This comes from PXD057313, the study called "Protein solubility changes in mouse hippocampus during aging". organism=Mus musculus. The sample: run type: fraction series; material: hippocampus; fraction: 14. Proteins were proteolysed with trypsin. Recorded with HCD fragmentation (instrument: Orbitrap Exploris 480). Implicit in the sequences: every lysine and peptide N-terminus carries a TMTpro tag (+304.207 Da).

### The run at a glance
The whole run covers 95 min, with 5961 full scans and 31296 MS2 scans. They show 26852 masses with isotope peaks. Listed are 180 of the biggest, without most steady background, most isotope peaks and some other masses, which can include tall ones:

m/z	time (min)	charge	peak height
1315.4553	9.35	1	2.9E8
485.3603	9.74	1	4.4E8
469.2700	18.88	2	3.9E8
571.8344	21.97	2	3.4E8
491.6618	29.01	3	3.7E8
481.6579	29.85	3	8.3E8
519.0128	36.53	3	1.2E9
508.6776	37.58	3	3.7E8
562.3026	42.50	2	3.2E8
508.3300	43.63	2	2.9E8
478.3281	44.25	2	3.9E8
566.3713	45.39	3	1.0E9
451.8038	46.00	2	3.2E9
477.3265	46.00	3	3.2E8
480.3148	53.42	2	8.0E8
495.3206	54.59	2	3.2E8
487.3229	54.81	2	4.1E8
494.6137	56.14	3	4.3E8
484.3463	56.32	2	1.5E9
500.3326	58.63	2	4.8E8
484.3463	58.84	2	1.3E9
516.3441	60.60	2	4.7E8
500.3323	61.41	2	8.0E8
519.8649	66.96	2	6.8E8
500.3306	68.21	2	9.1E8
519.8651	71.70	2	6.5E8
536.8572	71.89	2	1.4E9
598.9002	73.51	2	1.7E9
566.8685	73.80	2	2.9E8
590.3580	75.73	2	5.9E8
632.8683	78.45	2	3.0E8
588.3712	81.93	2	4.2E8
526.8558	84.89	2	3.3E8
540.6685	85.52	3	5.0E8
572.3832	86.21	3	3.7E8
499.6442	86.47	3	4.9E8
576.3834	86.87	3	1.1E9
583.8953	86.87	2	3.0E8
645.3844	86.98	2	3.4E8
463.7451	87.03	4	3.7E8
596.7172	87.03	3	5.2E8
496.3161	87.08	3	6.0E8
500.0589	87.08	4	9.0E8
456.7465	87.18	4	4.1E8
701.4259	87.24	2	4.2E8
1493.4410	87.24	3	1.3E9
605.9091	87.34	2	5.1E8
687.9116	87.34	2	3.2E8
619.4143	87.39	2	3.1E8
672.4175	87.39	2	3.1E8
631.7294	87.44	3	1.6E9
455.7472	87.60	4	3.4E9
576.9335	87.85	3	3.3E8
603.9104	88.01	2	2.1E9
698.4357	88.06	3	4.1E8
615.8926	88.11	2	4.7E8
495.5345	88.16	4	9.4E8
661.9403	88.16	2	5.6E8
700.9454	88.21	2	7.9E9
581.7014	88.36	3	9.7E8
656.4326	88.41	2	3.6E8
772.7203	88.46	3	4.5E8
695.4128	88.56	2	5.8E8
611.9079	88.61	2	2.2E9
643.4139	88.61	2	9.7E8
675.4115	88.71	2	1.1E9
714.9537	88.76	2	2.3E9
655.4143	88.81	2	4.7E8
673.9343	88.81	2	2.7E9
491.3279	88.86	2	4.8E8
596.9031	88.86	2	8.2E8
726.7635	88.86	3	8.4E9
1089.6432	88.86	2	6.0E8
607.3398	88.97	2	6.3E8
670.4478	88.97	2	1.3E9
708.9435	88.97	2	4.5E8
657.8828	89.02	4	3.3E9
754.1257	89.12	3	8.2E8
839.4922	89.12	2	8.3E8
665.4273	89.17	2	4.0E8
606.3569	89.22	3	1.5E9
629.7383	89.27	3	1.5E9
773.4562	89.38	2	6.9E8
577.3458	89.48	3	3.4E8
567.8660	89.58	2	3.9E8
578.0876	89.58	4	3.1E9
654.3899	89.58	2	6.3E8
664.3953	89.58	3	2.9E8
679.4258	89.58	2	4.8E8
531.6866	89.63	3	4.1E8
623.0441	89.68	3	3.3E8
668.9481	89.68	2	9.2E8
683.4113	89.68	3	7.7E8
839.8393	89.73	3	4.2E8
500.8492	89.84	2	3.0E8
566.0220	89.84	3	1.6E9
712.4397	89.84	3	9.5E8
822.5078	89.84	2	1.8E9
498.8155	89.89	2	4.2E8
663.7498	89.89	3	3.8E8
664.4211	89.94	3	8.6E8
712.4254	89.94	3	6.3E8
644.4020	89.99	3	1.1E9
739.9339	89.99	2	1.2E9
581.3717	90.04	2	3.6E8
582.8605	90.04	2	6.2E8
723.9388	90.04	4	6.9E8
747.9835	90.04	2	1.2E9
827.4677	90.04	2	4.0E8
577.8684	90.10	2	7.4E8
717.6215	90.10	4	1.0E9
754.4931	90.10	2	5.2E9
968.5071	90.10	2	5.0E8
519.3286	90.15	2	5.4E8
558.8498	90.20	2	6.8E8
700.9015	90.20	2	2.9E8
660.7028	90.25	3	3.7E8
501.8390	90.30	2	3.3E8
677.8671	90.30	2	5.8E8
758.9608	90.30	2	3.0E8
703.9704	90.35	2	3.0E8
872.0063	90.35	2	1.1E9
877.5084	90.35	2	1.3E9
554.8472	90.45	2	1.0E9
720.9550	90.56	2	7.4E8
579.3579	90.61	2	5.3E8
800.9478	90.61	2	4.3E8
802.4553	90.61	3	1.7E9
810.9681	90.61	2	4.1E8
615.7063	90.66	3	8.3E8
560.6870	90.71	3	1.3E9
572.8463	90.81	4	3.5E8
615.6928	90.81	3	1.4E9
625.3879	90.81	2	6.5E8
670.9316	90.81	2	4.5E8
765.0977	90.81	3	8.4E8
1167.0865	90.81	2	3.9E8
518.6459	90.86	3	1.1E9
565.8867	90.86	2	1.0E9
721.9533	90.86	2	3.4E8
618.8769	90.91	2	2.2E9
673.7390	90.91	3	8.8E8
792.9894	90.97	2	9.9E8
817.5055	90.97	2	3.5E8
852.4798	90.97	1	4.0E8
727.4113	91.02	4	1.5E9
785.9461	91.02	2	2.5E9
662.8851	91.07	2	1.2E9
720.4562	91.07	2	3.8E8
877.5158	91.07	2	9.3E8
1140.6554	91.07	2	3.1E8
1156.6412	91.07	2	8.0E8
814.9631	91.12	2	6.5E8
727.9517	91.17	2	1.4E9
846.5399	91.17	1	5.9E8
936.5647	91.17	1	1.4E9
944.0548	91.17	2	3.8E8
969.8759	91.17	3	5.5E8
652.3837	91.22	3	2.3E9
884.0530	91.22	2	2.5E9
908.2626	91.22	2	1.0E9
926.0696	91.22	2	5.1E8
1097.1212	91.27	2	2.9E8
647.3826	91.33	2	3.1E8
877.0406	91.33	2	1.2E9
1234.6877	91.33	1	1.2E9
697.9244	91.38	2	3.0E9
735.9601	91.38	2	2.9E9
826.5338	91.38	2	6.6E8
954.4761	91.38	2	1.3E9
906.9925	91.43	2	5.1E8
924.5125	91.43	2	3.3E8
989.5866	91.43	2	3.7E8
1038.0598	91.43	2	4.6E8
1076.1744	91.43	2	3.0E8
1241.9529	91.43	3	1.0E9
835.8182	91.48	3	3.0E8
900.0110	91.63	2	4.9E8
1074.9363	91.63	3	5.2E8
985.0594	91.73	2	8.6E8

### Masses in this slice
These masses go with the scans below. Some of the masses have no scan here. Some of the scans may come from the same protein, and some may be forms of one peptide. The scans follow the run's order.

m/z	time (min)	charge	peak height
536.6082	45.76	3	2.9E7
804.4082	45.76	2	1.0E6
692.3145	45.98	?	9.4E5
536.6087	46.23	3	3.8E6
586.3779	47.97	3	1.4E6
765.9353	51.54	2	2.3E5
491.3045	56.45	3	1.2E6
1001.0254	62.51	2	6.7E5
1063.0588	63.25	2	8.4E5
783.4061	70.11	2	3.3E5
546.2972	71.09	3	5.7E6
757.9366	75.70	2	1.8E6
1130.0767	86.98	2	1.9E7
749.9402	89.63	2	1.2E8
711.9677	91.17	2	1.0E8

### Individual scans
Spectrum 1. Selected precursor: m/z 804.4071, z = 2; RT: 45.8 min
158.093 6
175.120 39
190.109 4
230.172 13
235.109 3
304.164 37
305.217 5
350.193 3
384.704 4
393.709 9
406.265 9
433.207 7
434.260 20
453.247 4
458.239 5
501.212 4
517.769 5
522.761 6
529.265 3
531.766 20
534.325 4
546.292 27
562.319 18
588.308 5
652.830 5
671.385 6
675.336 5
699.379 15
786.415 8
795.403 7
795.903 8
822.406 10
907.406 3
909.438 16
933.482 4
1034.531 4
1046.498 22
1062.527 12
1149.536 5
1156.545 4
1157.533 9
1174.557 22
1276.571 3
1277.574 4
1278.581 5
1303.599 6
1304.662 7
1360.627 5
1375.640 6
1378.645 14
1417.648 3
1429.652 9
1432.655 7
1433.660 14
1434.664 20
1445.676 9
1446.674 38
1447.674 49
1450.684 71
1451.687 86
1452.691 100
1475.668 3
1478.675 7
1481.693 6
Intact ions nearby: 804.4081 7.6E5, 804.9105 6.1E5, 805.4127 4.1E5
Ranked matches: {"EQHSFELEER": 0.99}
Source protein: Atlastin-3 (Atl3, Q91YH5)
Ion assignments: 175.120 = y1, 304.164 = y2, 546.292 = y4, 1174.557 = y9, 1046.498 = y8, 531.766 = b6++, 434.260 = b1, 562.319 = b2, 909.438 = y7, 699.379 = b3, 1062.527 = b6, 822.406 = y6, 406.265 = a1, 1157.533 = y9-NH3, 786.415 = b4, 795.903 = prec-NH3++, 433.207 = y3, 795.403 = prec-H2O++, 1304.662 = b8, 522.761 = b6-H2O++, 158.093 = y1-NH3, 671.385 = a3, 588.308 = b7++, 305.217 = intact tag, 458.239 = b5-H2O++, 675.336 = y5, 652.830 = b8++, 1156.545 = y9-H2O, 1034.531 = a6, 501.212 = internal HSFE, 534.325 = a2, 933.482 = b5, 235.109 = internal SF, 529.265 = y4-NH3

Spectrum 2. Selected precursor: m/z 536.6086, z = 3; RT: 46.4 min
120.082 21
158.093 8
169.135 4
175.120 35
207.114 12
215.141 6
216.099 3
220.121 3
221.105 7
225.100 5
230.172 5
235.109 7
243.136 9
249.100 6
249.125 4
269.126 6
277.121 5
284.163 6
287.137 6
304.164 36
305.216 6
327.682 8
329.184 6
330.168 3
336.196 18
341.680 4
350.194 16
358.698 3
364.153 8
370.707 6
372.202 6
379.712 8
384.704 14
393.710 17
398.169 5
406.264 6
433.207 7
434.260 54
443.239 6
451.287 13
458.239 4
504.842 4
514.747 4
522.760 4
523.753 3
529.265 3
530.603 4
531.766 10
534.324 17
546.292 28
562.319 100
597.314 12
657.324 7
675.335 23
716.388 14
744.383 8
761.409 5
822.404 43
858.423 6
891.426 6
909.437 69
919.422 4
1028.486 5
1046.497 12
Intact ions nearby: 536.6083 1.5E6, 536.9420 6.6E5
The same neutral mass as scan 1, at another charge. Recurring here: scan 1's y1, y2, y3, y4, y5, y6, y7 and y8.
Ranked matches: {"EQHSFELEER": 0.99}
Source protein: Atlastin-3 (Atl3, Q91YH5)
Ion assignments: 562.319 = b2, 909.437 = y7, 434.260 = b1, 822.404 = y6, 304.164 = y2, 175.120 = y1, 546.292 = y4, 675.335 = y5, 120.082 = imm(F), 393.710 = b4++, 534.324 = a2, 350.194 = b3++, 384.704 = b4-H2O++, 207.114 = internal SF-CO, 1046.497 = y8, 531.766 = b6++, 243.136 = internal EL, 158.093 = y1-NH3, 364.153 = internal SFE, 235.109 = internal SF, 433.207 = y3, 657.324 = y5-H2O, 215.141 = internal EL-CO, 305.216 = intact tag, 891.426 = y7-H2O, 406.264 = a1, 287.137 = y2-NH3, 1028.486 = y8-H2O, 225.100 = internal HS, 277.121 = internal FE, 341.680 = b3-NH3++, 458.239 = b5-H2O++, 530.603 = prec-H2O+++, 249.125 = internal FE-CO, 522.760 = b6-H2O++, 514.747 = y8-H2O++, 529.265 = y4-NH3, 523.753 = y8++

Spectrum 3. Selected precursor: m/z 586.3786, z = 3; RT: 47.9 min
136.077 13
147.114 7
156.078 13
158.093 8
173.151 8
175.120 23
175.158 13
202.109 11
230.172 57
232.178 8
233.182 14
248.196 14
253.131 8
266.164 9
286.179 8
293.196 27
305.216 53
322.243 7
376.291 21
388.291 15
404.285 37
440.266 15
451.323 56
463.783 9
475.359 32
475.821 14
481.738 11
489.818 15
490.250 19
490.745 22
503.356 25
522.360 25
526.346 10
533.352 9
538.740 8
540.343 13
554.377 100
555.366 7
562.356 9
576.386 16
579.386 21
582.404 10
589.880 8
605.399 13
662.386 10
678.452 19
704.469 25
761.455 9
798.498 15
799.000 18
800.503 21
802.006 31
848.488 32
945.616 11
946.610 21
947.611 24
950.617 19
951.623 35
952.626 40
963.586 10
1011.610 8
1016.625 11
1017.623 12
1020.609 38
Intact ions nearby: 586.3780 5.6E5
Ranked matches: {"KGPSTVQK": 0.99}
Source protein: Transcription elongation factor SPT6 (Supt6h, Q62383)
Ion assignments: 451.323 = y1, 305.216 = intact tag, 1020.609 = y7, 579.386 = y2, 678.452 = y3, 489.818 = b4++, 540.343 = b5++, 963.586 = y6, 562.356 = y2-NH3, 589.880 = b6++

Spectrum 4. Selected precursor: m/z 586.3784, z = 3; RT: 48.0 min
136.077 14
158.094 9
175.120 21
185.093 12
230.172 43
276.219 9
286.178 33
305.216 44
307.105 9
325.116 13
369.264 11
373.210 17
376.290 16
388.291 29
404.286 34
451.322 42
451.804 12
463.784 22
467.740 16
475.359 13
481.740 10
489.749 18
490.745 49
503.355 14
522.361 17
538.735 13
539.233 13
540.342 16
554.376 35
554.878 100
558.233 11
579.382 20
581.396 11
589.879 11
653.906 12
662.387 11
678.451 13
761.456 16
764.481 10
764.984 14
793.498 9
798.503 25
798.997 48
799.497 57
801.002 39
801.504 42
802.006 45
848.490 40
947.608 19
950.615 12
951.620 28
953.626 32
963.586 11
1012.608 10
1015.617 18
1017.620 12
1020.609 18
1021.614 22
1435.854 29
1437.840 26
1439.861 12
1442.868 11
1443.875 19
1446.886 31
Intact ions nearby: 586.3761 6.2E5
The same precursor as scan 3 and at about the same time. The peaks in common include scan 3's b5++, b6++, y1, y2, y3, y6 and y7.
Ranked matches: {"KGPSTVQK": 0.90}
Source protein: Transcription elongation factor SPT6 (Supt6h, Q62383)
Ion assignments: 305.216 = intact tag, 451.322 = y1, 1021.614 = y7 isotope, 579.382 = y2, 1020.609 = y7, 540.342 = b5++, 678.451 = y3, 653.906 = b7++, 369.264 = b1++, 963.586 = y6, 589.879 = b6++

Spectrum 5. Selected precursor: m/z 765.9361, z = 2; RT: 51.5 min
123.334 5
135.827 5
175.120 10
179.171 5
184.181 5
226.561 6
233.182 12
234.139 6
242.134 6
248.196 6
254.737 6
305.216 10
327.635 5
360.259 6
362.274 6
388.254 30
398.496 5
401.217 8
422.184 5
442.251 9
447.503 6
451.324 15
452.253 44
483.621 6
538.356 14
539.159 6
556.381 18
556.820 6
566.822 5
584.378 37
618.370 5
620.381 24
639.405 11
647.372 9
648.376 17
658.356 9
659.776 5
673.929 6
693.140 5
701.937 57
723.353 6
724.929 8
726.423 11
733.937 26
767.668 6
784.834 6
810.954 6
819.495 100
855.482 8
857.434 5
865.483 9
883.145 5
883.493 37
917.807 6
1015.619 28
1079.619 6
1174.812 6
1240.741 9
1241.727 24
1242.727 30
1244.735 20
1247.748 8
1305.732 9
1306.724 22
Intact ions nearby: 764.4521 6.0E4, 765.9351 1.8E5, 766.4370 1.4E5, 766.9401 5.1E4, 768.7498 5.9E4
Ranked matches: {"M[+15.9949]PVPM[+15.9949]TSK": 0.98}
Source protein: Sickle tail protein (Skt, A2AQ25)
Ion assignments: 819.495 = y5-CH4SO, 452.253 = b1, 883.493 = y5, 584.378 = b3-CH4SO, 1015.619 = y7-CH4SO, 733.937 = prec-CH4SO++, 620.381 = a3, 648.376 = b3, 451.324 = y1, 538.356 = y2, 639.405 = y3, 305.216 = intact tag, 865.483 = y5-H2O, 442.251 = y5++, 1079.619 = y7

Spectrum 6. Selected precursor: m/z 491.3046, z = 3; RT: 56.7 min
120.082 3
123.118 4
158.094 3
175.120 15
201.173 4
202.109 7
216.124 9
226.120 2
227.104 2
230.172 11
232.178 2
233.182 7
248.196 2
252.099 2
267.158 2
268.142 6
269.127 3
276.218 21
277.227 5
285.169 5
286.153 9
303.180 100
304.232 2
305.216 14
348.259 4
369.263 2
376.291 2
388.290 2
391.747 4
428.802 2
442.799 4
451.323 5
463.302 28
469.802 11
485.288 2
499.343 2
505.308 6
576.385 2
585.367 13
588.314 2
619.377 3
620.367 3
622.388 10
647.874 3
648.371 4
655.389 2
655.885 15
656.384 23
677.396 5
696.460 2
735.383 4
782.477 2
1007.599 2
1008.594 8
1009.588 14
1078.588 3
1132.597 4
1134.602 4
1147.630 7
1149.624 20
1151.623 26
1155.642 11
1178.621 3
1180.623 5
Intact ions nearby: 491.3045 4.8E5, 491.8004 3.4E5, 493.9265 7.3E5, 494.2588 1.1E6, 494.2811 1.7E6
Ranked matches: {"KFLGDQR": 0.95}
Source protein: Laminin subunit gamma-3 (Lamc3, Q9R0B6)
Ion assignments: 303.180 = y2, 175.120 = y1, 305.216 = intact tag, 585.367 = b5++, 286.153 = y2-NH3, 285.169 = y2-H2O, 442.799 = b2++, 735.383 = y6, 158.094 = y1-NH3, 120.082 = imm(F), 499.343 = b3++, 369.263 = b1++, 588.314 = y5

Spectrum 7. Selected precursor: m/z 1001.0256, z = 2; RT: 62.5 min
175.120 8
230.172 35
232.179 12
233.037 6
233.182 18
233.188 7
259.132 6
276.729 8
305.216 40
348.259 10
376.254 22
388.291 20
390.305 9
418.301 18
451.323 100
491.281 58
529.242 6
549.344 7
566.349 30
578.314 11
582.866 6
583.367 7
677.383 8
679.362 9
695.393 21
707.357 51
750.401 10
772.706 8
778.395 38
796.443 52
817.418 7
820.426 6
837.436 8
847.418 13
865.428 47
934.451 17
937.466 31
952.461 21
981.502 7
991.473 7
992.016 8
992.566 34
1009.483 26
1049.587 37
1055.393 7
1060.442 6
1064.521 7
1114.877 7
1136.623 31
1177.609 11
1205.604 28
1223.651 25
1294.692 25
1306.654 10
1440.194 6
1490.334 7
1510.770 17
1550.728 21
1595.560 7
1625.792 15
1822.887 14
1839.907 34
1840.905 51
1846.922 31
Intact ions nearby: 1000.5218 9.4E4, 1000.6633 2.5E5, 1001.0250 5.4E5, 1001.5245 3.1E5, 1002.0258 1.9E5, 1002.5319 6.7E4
Ranked matches: {"ADSEASSGPVTEDK": 0.99}
Source protein: SLIT-ROBO Rho GTPase-activating protein 1 (Srgap1, Q91Z69)
Ion assignments: 451.323 = y1, 491.281 = b2, 796.443 = y4, 707.357 = b4, 865.428 = b6, 305.216 = intact tag, 778.395 = b5, 1049.587 = y7, 992.566 = y6, 1136.623 = y8, 566.349 = y2, 1205.604 = b10, 1009.483 = b8, 1294.692 = y10, 1223.651 = y9, 376.254 = b1, 1550.728 = b13, 695.393 = y3, 952.461 = b7, 934.451 = b7-H2O, 1510.770 = y12, 1625.792 = y13, 847.418 = b6-H2O, 578.314 = b3, 1177.609 = a10, 1306.654 = b11, 750.401 = a5, 348.259 = a1, 679.362 = a4, 837.436 = a6, 992.016 = prec-H2O++, 677.383 = y3-H2O, 991.473 = b8-H2O

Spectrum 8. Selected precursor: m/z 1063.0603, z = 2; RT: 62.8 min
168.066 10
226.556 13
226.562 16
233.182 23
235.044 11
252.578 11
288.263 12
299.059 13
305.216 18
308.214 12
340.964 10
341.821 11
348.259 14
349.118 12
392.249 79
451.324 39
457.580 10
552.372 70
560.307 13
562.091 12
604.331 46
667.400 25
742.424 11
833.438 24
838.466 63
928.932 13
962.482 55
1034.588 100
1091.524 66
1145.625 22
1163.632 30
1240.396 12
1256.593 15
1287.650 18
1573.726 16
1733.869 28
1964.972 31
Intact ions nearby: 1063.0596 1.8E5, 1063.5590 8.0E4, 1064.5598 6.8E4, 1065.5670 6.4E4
Ranked matches: {"SPDTQEEPVGNDTK": 0.99}
Source protein: Nucleolar GTP-binding protein 2 (Gnl2, Q99LH1)
Ion assignments: 1034.588 = y7, 392.249 = b1, 552.372 = y2, 1091.524 = b7, 838.466 = y5, 962.482 = b6, 604.331 = b3, 451.324 = y1, 1163.632 = y8, 1733.869 = y13, 667.400 = y3, 833.438 = b5, 1145.625 = y8-H2O, 305.216 = intact tag, 1287.650 = b9

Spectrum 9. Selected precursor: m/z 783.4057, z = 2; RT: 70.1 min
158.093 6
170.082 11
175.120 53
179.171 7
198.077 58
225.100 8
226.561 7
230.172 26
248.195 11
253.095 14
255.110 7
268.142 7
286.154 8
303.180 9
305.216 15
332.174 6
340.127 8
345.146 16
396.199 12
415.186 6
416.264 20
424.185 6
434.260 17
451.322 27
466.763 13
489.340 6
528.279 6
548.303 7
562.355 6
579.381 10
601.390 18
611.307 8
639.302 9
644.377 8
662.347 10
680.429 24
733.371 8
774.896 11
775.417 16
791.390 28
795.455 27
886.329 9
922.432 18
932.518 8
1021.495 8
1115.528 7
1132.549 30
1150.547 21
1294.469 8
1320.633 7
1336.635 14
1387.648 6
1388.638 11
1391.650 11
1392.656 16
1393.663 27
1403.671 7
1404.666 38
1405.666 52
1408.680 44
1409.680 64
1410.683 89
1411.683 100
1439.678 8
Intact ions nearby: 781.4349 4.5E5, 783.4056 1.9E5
Ranked matches: {"ENNEMVELQR": 0.99}
Source protein: Protein bicaudal D homolog 1 (Bicd1, Q8BR07)
Ion assignments: 175.120 = y1, 1132.549 = y9, 791.390 = b4, 1150.547 = b7, 416.264 = y3, 922.432 = b5, 434.260 = b1, 775.417 = y6, 305.216 = intact tag, 774.896 = prec-NH3++, 662.347 = b3, 303.180 = y2, 1021.495 = b6, 644.377 = y5, 286.154 = y2-NH3, 1115.528 = y9-NH3, 548.303 = b2, 528.279 = y4-NH3, 158.093 = y1-NH3

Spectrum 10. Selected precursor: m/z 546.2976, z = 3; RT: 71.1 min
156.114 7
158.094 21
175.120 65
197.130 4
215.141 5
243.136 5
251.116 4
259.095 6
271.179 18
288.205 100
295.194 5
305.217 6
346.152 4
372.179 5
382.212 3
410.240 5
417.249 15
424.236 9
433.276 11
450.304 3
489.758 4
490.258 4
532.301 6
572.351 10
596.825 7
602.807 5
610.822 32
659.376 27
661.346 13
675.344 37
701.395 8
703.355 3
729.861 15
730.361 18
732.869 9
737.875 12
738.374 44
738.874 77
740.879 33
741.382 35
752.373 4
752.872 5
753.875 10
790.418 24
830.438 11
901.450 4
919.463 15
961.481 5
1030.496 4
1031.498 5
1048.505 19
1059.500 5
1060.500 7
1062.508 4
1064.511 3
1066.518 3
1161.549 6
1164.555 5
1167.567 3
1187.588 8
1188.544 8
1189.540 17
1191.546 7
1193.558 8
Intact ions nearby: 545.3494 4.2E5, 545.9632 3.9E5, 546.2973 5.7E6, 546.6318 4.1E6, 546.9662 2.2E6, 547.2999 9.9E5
Ranked matches: {"QREEMLEEIR": 0.99}
Source protein: Isoform 2 of Leucine-rich repeat flightless-interacting protein 1 (Lrrfip1, Q3UZ39-2) (or a close relative)
Ion assignments: 288.205 = y2, 175.120 = y1, 675.344 = b8++, 610.822 = b7++, 659.376 = y5, 790.418 = y6, 158.094 = y1-NH3, 1048.505 = y8, 271.179 = y2-NH3, 417.249 = y3, 919.463 = y7, 830.438 = b4-NH3, 433.276 = b1, 572.351 = b2-NH3, 424.236 = b4++, 1187.588 = y9-NH3, 701.395 = b3-NH3, 259.095 = internal EE, 305.217 = intact tag, 961.481 = b5-NH3, 372.179 = internal LEE, 243.136 = internal LE, 602.807 = y9++, 215.141 = internal LE-CO, 295.194 = b2++, 901.450 = y7-H2O, 490.258 = b5++ isotope, 1030.496 = y8-H2O, 489.758 = b5++

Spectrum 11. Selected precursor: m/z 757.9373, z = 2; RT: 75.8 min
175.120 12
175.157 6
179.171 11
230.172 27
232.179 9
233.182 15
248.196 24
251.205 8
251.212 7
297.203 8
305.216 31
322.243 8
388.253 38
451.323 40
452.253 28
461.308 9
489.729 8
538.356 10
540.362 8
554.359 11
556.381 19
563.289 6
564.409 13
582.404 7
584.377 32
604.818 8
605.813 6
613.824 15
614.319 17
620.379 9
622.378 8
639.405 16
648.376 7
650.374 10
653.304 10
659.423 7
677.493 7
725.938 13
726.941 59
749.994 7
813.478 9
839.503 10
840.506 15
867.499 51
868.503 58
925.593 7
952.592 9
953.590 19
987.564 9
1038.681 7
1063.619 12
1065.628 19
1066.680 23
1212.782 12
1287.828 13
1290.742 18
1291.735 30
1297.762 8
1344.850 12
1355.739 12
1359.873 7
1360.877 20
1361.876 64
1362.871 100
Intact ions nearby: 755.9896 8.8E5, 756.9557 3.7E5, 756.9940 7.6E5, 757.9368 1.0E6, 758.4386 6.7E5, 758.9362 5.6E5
Against scan 5, this peptide measures about 16.00 Da lighter. Recurring here: scan 5's b1, b3, y1, y2 and y3. Shifted by that mass: scan 5's y5 to 867.499, y7 to 1063.619.
Ranked matches: {"M[+15.9949]PVPMTSK": 0.98}
Source protein: Sickle tail protein (Skt, A2AQ25)
Ion assignments: 867.499 = y5, 451.323 = y1, 584.377 = b3-CH4SO, 305.216 = intact tag, 452.253 = b1, 639.405 = y3, 725.938 = prec-CH4SO++, 1063.619 = y7, 538.356 = y2, 620.379 = a3, 622.378 = y3-NH3, 648.376 = b3

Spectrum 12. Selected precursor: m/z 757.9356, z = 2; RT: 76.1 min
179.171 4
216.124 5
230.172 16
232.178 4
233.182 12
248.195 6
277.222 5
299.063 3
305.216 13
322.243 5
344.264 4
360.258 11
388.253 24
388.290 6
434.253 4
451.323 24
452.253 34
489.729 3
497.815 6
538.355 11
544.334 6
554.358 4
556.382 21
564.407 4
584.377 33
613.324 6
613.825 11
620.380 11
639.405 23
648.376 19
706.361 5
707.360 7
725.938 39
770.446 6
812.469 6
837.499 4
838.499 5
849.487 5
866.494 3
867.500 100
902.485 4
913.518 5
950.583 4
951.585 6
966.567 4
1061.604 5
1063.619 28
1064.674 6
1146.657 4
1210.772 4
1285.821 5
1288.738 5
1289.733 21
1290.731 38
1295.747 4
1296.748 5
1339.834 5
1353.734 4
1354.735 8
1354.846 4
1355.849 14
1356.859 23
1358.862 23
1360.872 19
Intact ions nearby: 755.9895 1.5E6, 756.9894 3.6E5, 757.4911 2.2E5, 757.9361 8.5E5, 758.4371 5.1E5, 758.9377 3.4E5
Same precursor as scan 11 and at about the same time. Recurring here: that scan's b1, b3, y1, y2, y3, y5 and y7.
Ranked matches: {"M[+15.9949]PVPMTSK": 0.99}
Source protein: Sickle tail protein (Skt, A2AQ25)
Ion assignments: 867.500 = y5, 725.938 = prec-CH4SO++, 452.253 = b1, 584.377 = b3-CH4SO, 1063.619 = y7, 451.323 = y1, 639.405 = y3, 648.376 = b3, 305.216 = intact tag, 620.380 = a3, 538.355 = y2, 770.446 = y4, 812.469 = b5-CH4SO, 913.518 = b6-CH4SO, 849.487 = y5-H2O, 434.253 = y5++, 966.567 = y6

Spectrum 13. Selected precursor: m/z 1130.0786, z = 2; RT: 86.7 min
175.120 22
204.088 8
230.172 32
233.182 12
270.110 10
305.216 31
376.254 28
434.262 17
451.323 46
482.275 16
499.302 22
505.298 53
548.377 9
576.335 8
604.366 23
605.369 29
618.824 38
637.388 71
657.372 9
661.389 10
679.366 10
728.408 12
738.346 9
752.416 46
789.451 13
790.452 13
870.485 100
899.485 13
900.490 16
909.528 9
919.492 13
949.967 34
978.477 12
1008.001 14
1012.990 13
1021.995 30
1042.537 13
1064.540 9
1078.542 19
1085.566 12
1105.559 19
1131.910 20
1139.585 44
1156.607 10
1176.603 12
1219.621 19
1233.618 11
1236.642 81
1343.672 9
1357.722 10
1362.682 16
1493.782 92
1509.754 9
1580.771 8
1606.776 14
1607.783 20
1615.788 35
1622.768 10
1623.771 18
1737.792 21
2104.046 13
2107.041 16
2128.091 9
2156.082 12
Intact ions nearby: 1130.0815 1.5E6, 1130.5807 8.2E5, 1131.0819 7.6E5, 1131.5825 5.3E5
Ranked matches: {"AEVGQEGEAGQFDGEK": 0.99}
Source protein: A-kinase anchor protein 12 (Akap12, Q9WTQ5)
Ion assignments: 637.388 = y3, 505.298 = b2, 451.323 = y1, 752.416 = y4, 305.216 = intact tag, 376.254 = b1, 604.366 = b3, 1623.771 = b13 isotope, 899.485 = y5, 789.451 = b5, 661.389 = b4, 1622.768 = b13, 1580.771 = y12-H2O

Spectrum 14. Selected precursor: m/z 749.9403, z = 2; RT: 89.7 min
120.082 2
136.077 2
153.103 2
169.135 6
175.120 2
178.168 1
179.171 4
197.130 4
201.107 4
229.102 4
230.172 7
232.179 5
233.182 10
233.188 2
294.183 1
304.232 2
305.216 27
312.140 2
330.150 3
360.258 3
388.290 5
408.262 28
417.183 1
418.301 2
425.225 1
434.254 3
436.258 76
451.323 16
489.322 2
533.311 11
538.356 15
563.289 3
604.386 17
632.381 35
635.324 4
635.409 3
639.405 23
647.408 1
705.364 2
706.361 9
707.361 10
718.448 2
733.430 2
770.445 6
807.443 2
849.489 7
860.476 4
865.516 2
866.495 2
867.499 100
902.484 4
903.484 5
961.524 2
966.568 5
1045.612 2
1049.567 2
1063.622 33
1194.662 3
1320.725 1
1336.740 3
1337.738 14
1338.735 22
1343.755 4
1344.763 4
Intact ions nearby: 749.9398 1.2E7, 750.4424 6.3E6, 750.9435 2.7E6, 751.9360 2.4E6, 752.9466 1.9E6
Relative to scan 12, this peptide measures about 15.99 Da lighter. The peaks in common include scan 12's y1, y2, y3, y4, y5, y5++, y6 and y7. Shifted by that mass: that scan's b1 to 436.258, b3 to 632.381.
Ranked matches: {"MPVPMTSK": 0.99}
Source protein: Sickle tail protein (Skt, A2AQ25)
Ion assignments: 867.499 = y5, 436.258 = b1, 632.381 = b3, 1063.622 = y7, 408.262 = a1, 305.216 = intact tag, 639.405 = y3, 604.386 = a3, 451.323 = y1, 538.356 = y2, 533.311 = b2, 849.489 = y5-H2O, 770.445 = y4, 169.135 = internal PV-CO, 966.568 = y6, 860.476 = b5, 229.102 = internal PM, 201.107 = internal PM-CO, 197.130 = internal PV, 434.254 = y5++, 330.150 = internal PMT, 312.140 = internal PMT-H2O, 1045.612 = y7-H2O, 961.524 = b6, 294.183 = internal PVP, 417.183 = internal PMTS, 425.225 = internal PVPM

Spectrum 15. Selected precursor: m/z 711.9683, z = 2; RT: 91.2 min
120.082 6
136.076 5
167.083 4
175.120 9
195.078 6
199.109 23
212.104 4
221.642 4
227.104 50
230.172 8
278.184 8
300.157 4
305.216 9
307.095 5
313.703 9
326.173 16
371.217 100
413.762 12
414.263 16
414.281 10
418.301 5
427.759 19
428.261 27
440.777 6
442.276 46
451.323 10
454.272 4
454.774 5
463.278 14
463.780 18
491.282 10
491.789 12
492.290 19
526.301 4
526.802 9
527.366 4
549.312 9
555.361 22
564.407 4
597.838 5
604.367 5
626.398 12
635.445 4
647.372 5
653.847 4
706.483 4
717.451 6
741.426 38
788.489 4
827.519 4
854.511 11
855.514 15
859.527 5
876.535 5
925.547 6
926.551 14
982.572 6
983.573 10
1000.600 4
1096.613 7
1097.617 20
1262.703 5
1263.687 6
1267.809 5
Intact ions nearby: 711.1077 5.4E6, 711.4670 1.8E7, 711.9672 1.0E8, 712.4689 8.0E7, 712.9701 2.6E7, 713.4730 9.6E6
Ranked matches: {"ADIIAALK": 0.90}
Source protein: Protein O-mannosyl-transferase TMEM260 (Tmem260, Q8BMD6)
Ion assignments: 451.323 = y1, 491.282 = b2, 305.216 = intact tag, 717.451 = b4, 604.367 = b3, 859.527 = b6, 706.483 = y4, 788.489 = b5, 635.445 = y3, 564.407 = y2

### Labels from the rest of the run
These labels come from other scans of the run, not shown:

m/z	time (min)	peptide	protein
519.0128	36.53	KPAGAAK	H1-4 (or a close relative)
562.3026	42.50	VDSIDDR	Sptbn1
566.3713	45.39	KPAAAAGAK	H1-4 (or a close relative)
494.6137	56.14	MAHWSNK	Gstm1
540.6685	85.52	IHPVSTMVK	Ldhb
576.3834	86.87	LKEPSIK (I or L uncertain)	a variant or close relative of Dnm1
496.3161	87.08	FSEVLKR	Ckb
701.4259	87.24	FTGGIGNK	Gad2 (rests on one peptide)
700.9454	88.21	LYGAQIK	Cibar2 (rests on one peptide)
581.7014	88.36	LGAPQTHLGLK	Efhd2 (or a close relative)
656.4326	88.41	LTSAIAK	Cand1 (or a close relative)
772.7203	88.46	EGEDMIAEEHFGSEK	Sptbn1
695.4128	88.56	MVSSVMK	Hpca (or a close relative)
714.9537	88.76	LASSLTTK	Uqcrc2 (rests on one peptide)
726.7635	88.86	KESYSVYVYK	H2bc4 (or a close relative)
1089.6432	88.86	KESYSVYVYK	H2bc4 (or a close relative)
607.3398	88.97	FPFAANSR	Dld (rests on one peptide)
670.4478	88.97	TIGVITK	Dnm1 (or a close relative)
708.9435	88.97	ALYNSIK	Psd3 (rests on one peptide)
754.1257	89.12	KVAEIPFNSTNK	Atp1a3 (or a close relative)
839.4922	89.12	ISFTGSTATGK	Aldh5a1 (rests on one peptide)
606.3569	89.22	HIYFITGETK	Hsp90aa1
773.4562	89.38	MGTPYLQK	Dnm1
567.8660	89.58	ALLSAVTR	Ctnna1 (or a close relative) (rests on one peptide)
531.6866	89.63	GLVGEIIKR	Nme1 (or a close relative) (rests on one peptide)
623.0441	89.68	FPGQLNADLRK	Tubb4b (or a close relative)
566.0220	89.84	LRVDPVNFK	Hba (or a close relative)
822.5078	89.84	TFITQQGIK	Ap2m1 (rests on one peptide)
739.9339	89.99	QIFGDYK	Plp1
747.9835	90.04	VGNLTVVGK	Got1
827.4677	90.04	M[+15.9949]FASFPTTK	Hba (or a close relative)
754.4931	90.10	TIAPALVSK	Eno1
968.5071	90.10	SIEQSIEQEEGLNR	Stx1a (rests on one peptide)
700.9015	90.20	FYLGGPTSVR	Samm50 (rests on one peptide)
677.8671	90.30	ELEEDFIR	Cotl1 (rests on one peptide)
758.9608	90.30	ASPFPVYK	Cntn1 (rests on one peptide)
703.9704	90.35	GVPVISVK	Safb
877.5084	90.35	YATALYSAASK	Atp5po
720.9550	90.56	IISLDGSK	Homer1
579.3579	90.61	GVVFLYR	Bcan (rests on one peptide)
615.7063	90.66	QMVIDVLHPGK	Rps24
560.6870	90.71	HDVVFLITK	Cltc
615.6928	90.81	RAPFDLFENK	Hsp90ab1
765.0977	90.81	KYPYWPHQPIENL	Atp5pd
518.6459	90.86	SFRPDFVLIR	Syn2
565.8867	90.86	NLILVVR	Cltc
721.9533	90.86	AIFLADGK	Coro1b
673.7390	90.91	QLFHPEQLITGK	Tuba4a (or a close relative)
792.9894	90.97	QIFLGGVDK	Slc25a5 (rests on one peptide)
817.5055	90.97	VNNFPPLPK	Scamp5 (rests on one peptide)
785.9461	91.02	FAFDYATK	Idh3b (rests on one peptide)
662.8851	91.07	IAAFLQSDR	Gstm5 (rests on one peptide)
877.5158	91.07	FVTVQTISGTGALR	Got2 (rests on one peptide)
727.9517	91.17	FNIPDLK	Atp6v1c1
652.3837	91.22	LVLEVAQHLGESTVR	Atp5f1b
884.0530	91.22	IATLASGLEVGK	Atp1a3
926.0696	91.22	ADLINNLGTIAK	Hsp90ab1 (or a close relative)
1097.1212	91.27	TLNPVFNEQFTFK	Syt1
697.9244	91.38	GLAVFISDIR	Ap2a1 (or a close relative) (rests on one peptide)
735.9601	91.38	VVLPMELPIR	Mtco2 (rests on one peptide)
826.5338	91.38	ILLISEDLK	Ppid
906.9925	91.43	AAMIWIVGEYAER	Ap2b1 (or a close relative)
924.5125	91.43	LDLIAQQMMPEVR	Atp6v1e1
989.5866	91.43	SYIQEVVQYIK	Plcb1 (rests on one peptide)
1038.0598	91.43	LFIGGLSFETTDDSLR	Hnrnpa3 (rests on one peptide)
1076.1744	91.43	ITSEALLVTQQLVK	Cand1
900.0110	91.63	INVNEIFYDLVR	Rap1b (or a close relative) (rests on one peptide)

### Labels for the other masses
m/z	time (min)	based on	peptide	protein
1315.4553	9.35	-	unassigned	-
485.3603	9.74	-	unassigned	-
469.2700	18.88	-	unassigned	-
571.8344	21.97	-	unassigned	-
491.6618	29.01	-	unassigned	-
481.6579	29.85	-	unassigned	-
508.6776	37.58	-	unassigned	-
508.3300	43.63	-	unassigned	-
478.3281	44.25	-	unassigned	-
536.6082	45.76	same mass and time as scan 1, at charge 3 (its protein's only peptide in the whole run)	EQHSFELEER	Atl3 (rests on one peptide)
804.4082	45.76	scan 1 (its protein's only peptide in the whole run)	EQHSFELEER	Atl3 (rests on one peptide)
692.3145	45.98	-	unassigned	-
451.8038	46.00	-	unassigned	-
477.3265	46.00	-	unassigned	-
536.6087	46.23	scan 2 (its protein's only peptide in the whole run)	EQHSFELEER	Atl3 (rests on one peptide)
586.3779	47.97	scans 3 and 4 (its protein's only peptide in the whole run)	KGPSTVQK	Supt6h (rests on one peptide)
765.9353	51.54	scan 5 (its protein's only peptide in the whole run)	M[+15.9949]PVPM[+15.9949]TSK	Skt (rests on one peptide)
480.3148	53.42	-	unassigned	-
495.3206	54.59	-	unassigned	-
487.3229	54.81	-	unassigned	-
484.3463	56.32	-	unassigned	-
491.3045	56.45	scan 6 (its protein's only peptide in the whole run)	KFLGDQR	Lamc3 (rests on one peptide)
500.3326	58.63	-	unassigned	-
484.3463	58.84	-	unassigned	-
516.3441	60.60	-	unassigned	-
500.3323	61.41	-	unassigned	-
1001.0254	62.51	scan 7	ADSEASSGPVTEDK	Srgap1
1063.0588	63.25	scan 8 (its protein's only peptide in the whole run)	SPDTQEEPVGNDTK	Gnl2 (rests on one peptide)
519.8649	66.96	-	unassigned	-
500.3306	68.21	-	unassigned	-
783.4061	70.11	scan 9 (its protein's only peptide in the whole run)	ENNEMVELQR	Bicd1 (rests on one peptide)
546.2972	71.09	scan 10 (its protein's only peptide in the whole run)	QREEMLEEIR	Lrrfip1 (or a close relative) (rests on one peptide)
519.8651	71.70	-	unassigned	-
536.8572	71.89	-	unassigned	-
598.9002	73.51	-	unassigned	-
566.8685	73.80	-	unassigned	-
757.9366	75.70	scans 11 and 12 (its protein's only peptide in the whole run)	M[+15.9949]PVPMTSK	Skt (rests on one peptide)
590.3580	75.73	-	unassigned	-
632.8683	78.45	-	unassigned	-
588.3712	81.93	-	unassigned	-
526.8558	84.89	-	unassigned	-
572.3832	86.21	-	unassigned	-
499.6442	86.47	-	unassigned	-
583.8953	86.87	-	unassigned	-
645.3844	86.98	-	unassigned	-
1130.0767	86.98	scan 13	AEVGQEGEAGQFDGEK	Akap12
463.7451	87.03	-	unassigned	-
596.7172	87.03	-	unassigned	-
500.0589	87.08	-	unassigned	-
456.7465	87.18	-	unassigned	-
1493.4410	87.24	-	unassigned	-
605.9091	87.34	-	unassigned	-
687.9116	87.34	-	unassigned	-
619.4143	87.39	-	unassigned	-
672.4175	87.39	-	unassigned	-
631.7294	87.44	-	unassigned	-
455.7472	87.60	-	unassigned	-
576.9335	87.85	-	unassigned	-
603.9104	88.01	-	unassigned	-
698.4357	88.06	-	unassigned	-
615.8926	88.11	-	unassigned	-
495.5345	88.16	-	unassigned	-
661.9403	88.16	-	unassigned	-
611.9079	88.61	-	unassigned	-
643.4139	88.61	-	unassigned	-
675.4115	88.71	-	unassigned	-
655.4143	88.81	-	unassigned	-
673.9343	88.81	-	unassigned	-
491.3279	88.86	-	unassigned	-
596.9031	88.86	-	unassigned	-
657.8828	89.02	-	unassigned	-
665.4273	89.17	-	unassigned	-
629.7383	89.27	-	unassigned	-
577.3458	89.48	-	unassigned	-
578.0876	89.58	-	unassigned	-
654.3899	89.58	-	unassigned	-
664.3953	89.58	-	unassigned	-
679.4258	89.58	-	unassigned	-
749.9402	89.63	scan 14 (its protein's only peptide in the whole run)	MPVPMTSK	Skt (rests on one peptide)
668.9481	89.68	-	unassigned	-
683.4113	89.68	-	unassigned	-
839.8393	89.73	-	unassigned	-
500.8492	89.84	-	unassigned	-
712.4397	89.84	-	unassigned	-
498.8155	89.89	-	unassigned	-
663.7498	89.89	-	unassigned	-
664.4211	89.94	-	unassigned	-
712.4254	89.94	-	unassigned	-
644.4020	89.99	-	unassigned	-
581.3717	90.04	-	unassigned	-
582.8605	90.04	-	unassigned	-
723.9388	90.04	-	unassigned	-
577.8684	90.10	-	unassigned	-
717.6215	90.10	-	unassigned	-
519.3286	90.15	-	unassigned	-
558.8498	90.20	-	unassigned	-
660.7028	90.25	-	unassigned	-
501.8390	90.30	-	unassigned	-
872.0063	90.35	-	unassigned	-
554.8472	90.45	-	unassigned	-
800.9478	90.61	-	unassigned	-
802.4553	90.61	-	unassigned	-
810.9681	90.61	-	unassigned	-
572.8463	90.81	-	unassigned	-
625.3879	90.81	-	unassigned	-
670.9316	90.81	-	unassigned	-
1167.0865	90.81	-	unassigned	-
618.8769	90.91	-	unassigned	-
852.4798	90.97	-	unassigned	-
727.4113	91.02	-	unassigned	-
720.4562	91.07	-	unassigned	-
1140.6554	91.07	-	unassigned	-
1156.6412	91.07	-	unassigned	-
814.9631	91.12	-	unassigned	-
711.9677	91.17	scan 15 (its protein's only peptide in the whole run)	ADIIAALK	Tmem260 (rests on one peptide)
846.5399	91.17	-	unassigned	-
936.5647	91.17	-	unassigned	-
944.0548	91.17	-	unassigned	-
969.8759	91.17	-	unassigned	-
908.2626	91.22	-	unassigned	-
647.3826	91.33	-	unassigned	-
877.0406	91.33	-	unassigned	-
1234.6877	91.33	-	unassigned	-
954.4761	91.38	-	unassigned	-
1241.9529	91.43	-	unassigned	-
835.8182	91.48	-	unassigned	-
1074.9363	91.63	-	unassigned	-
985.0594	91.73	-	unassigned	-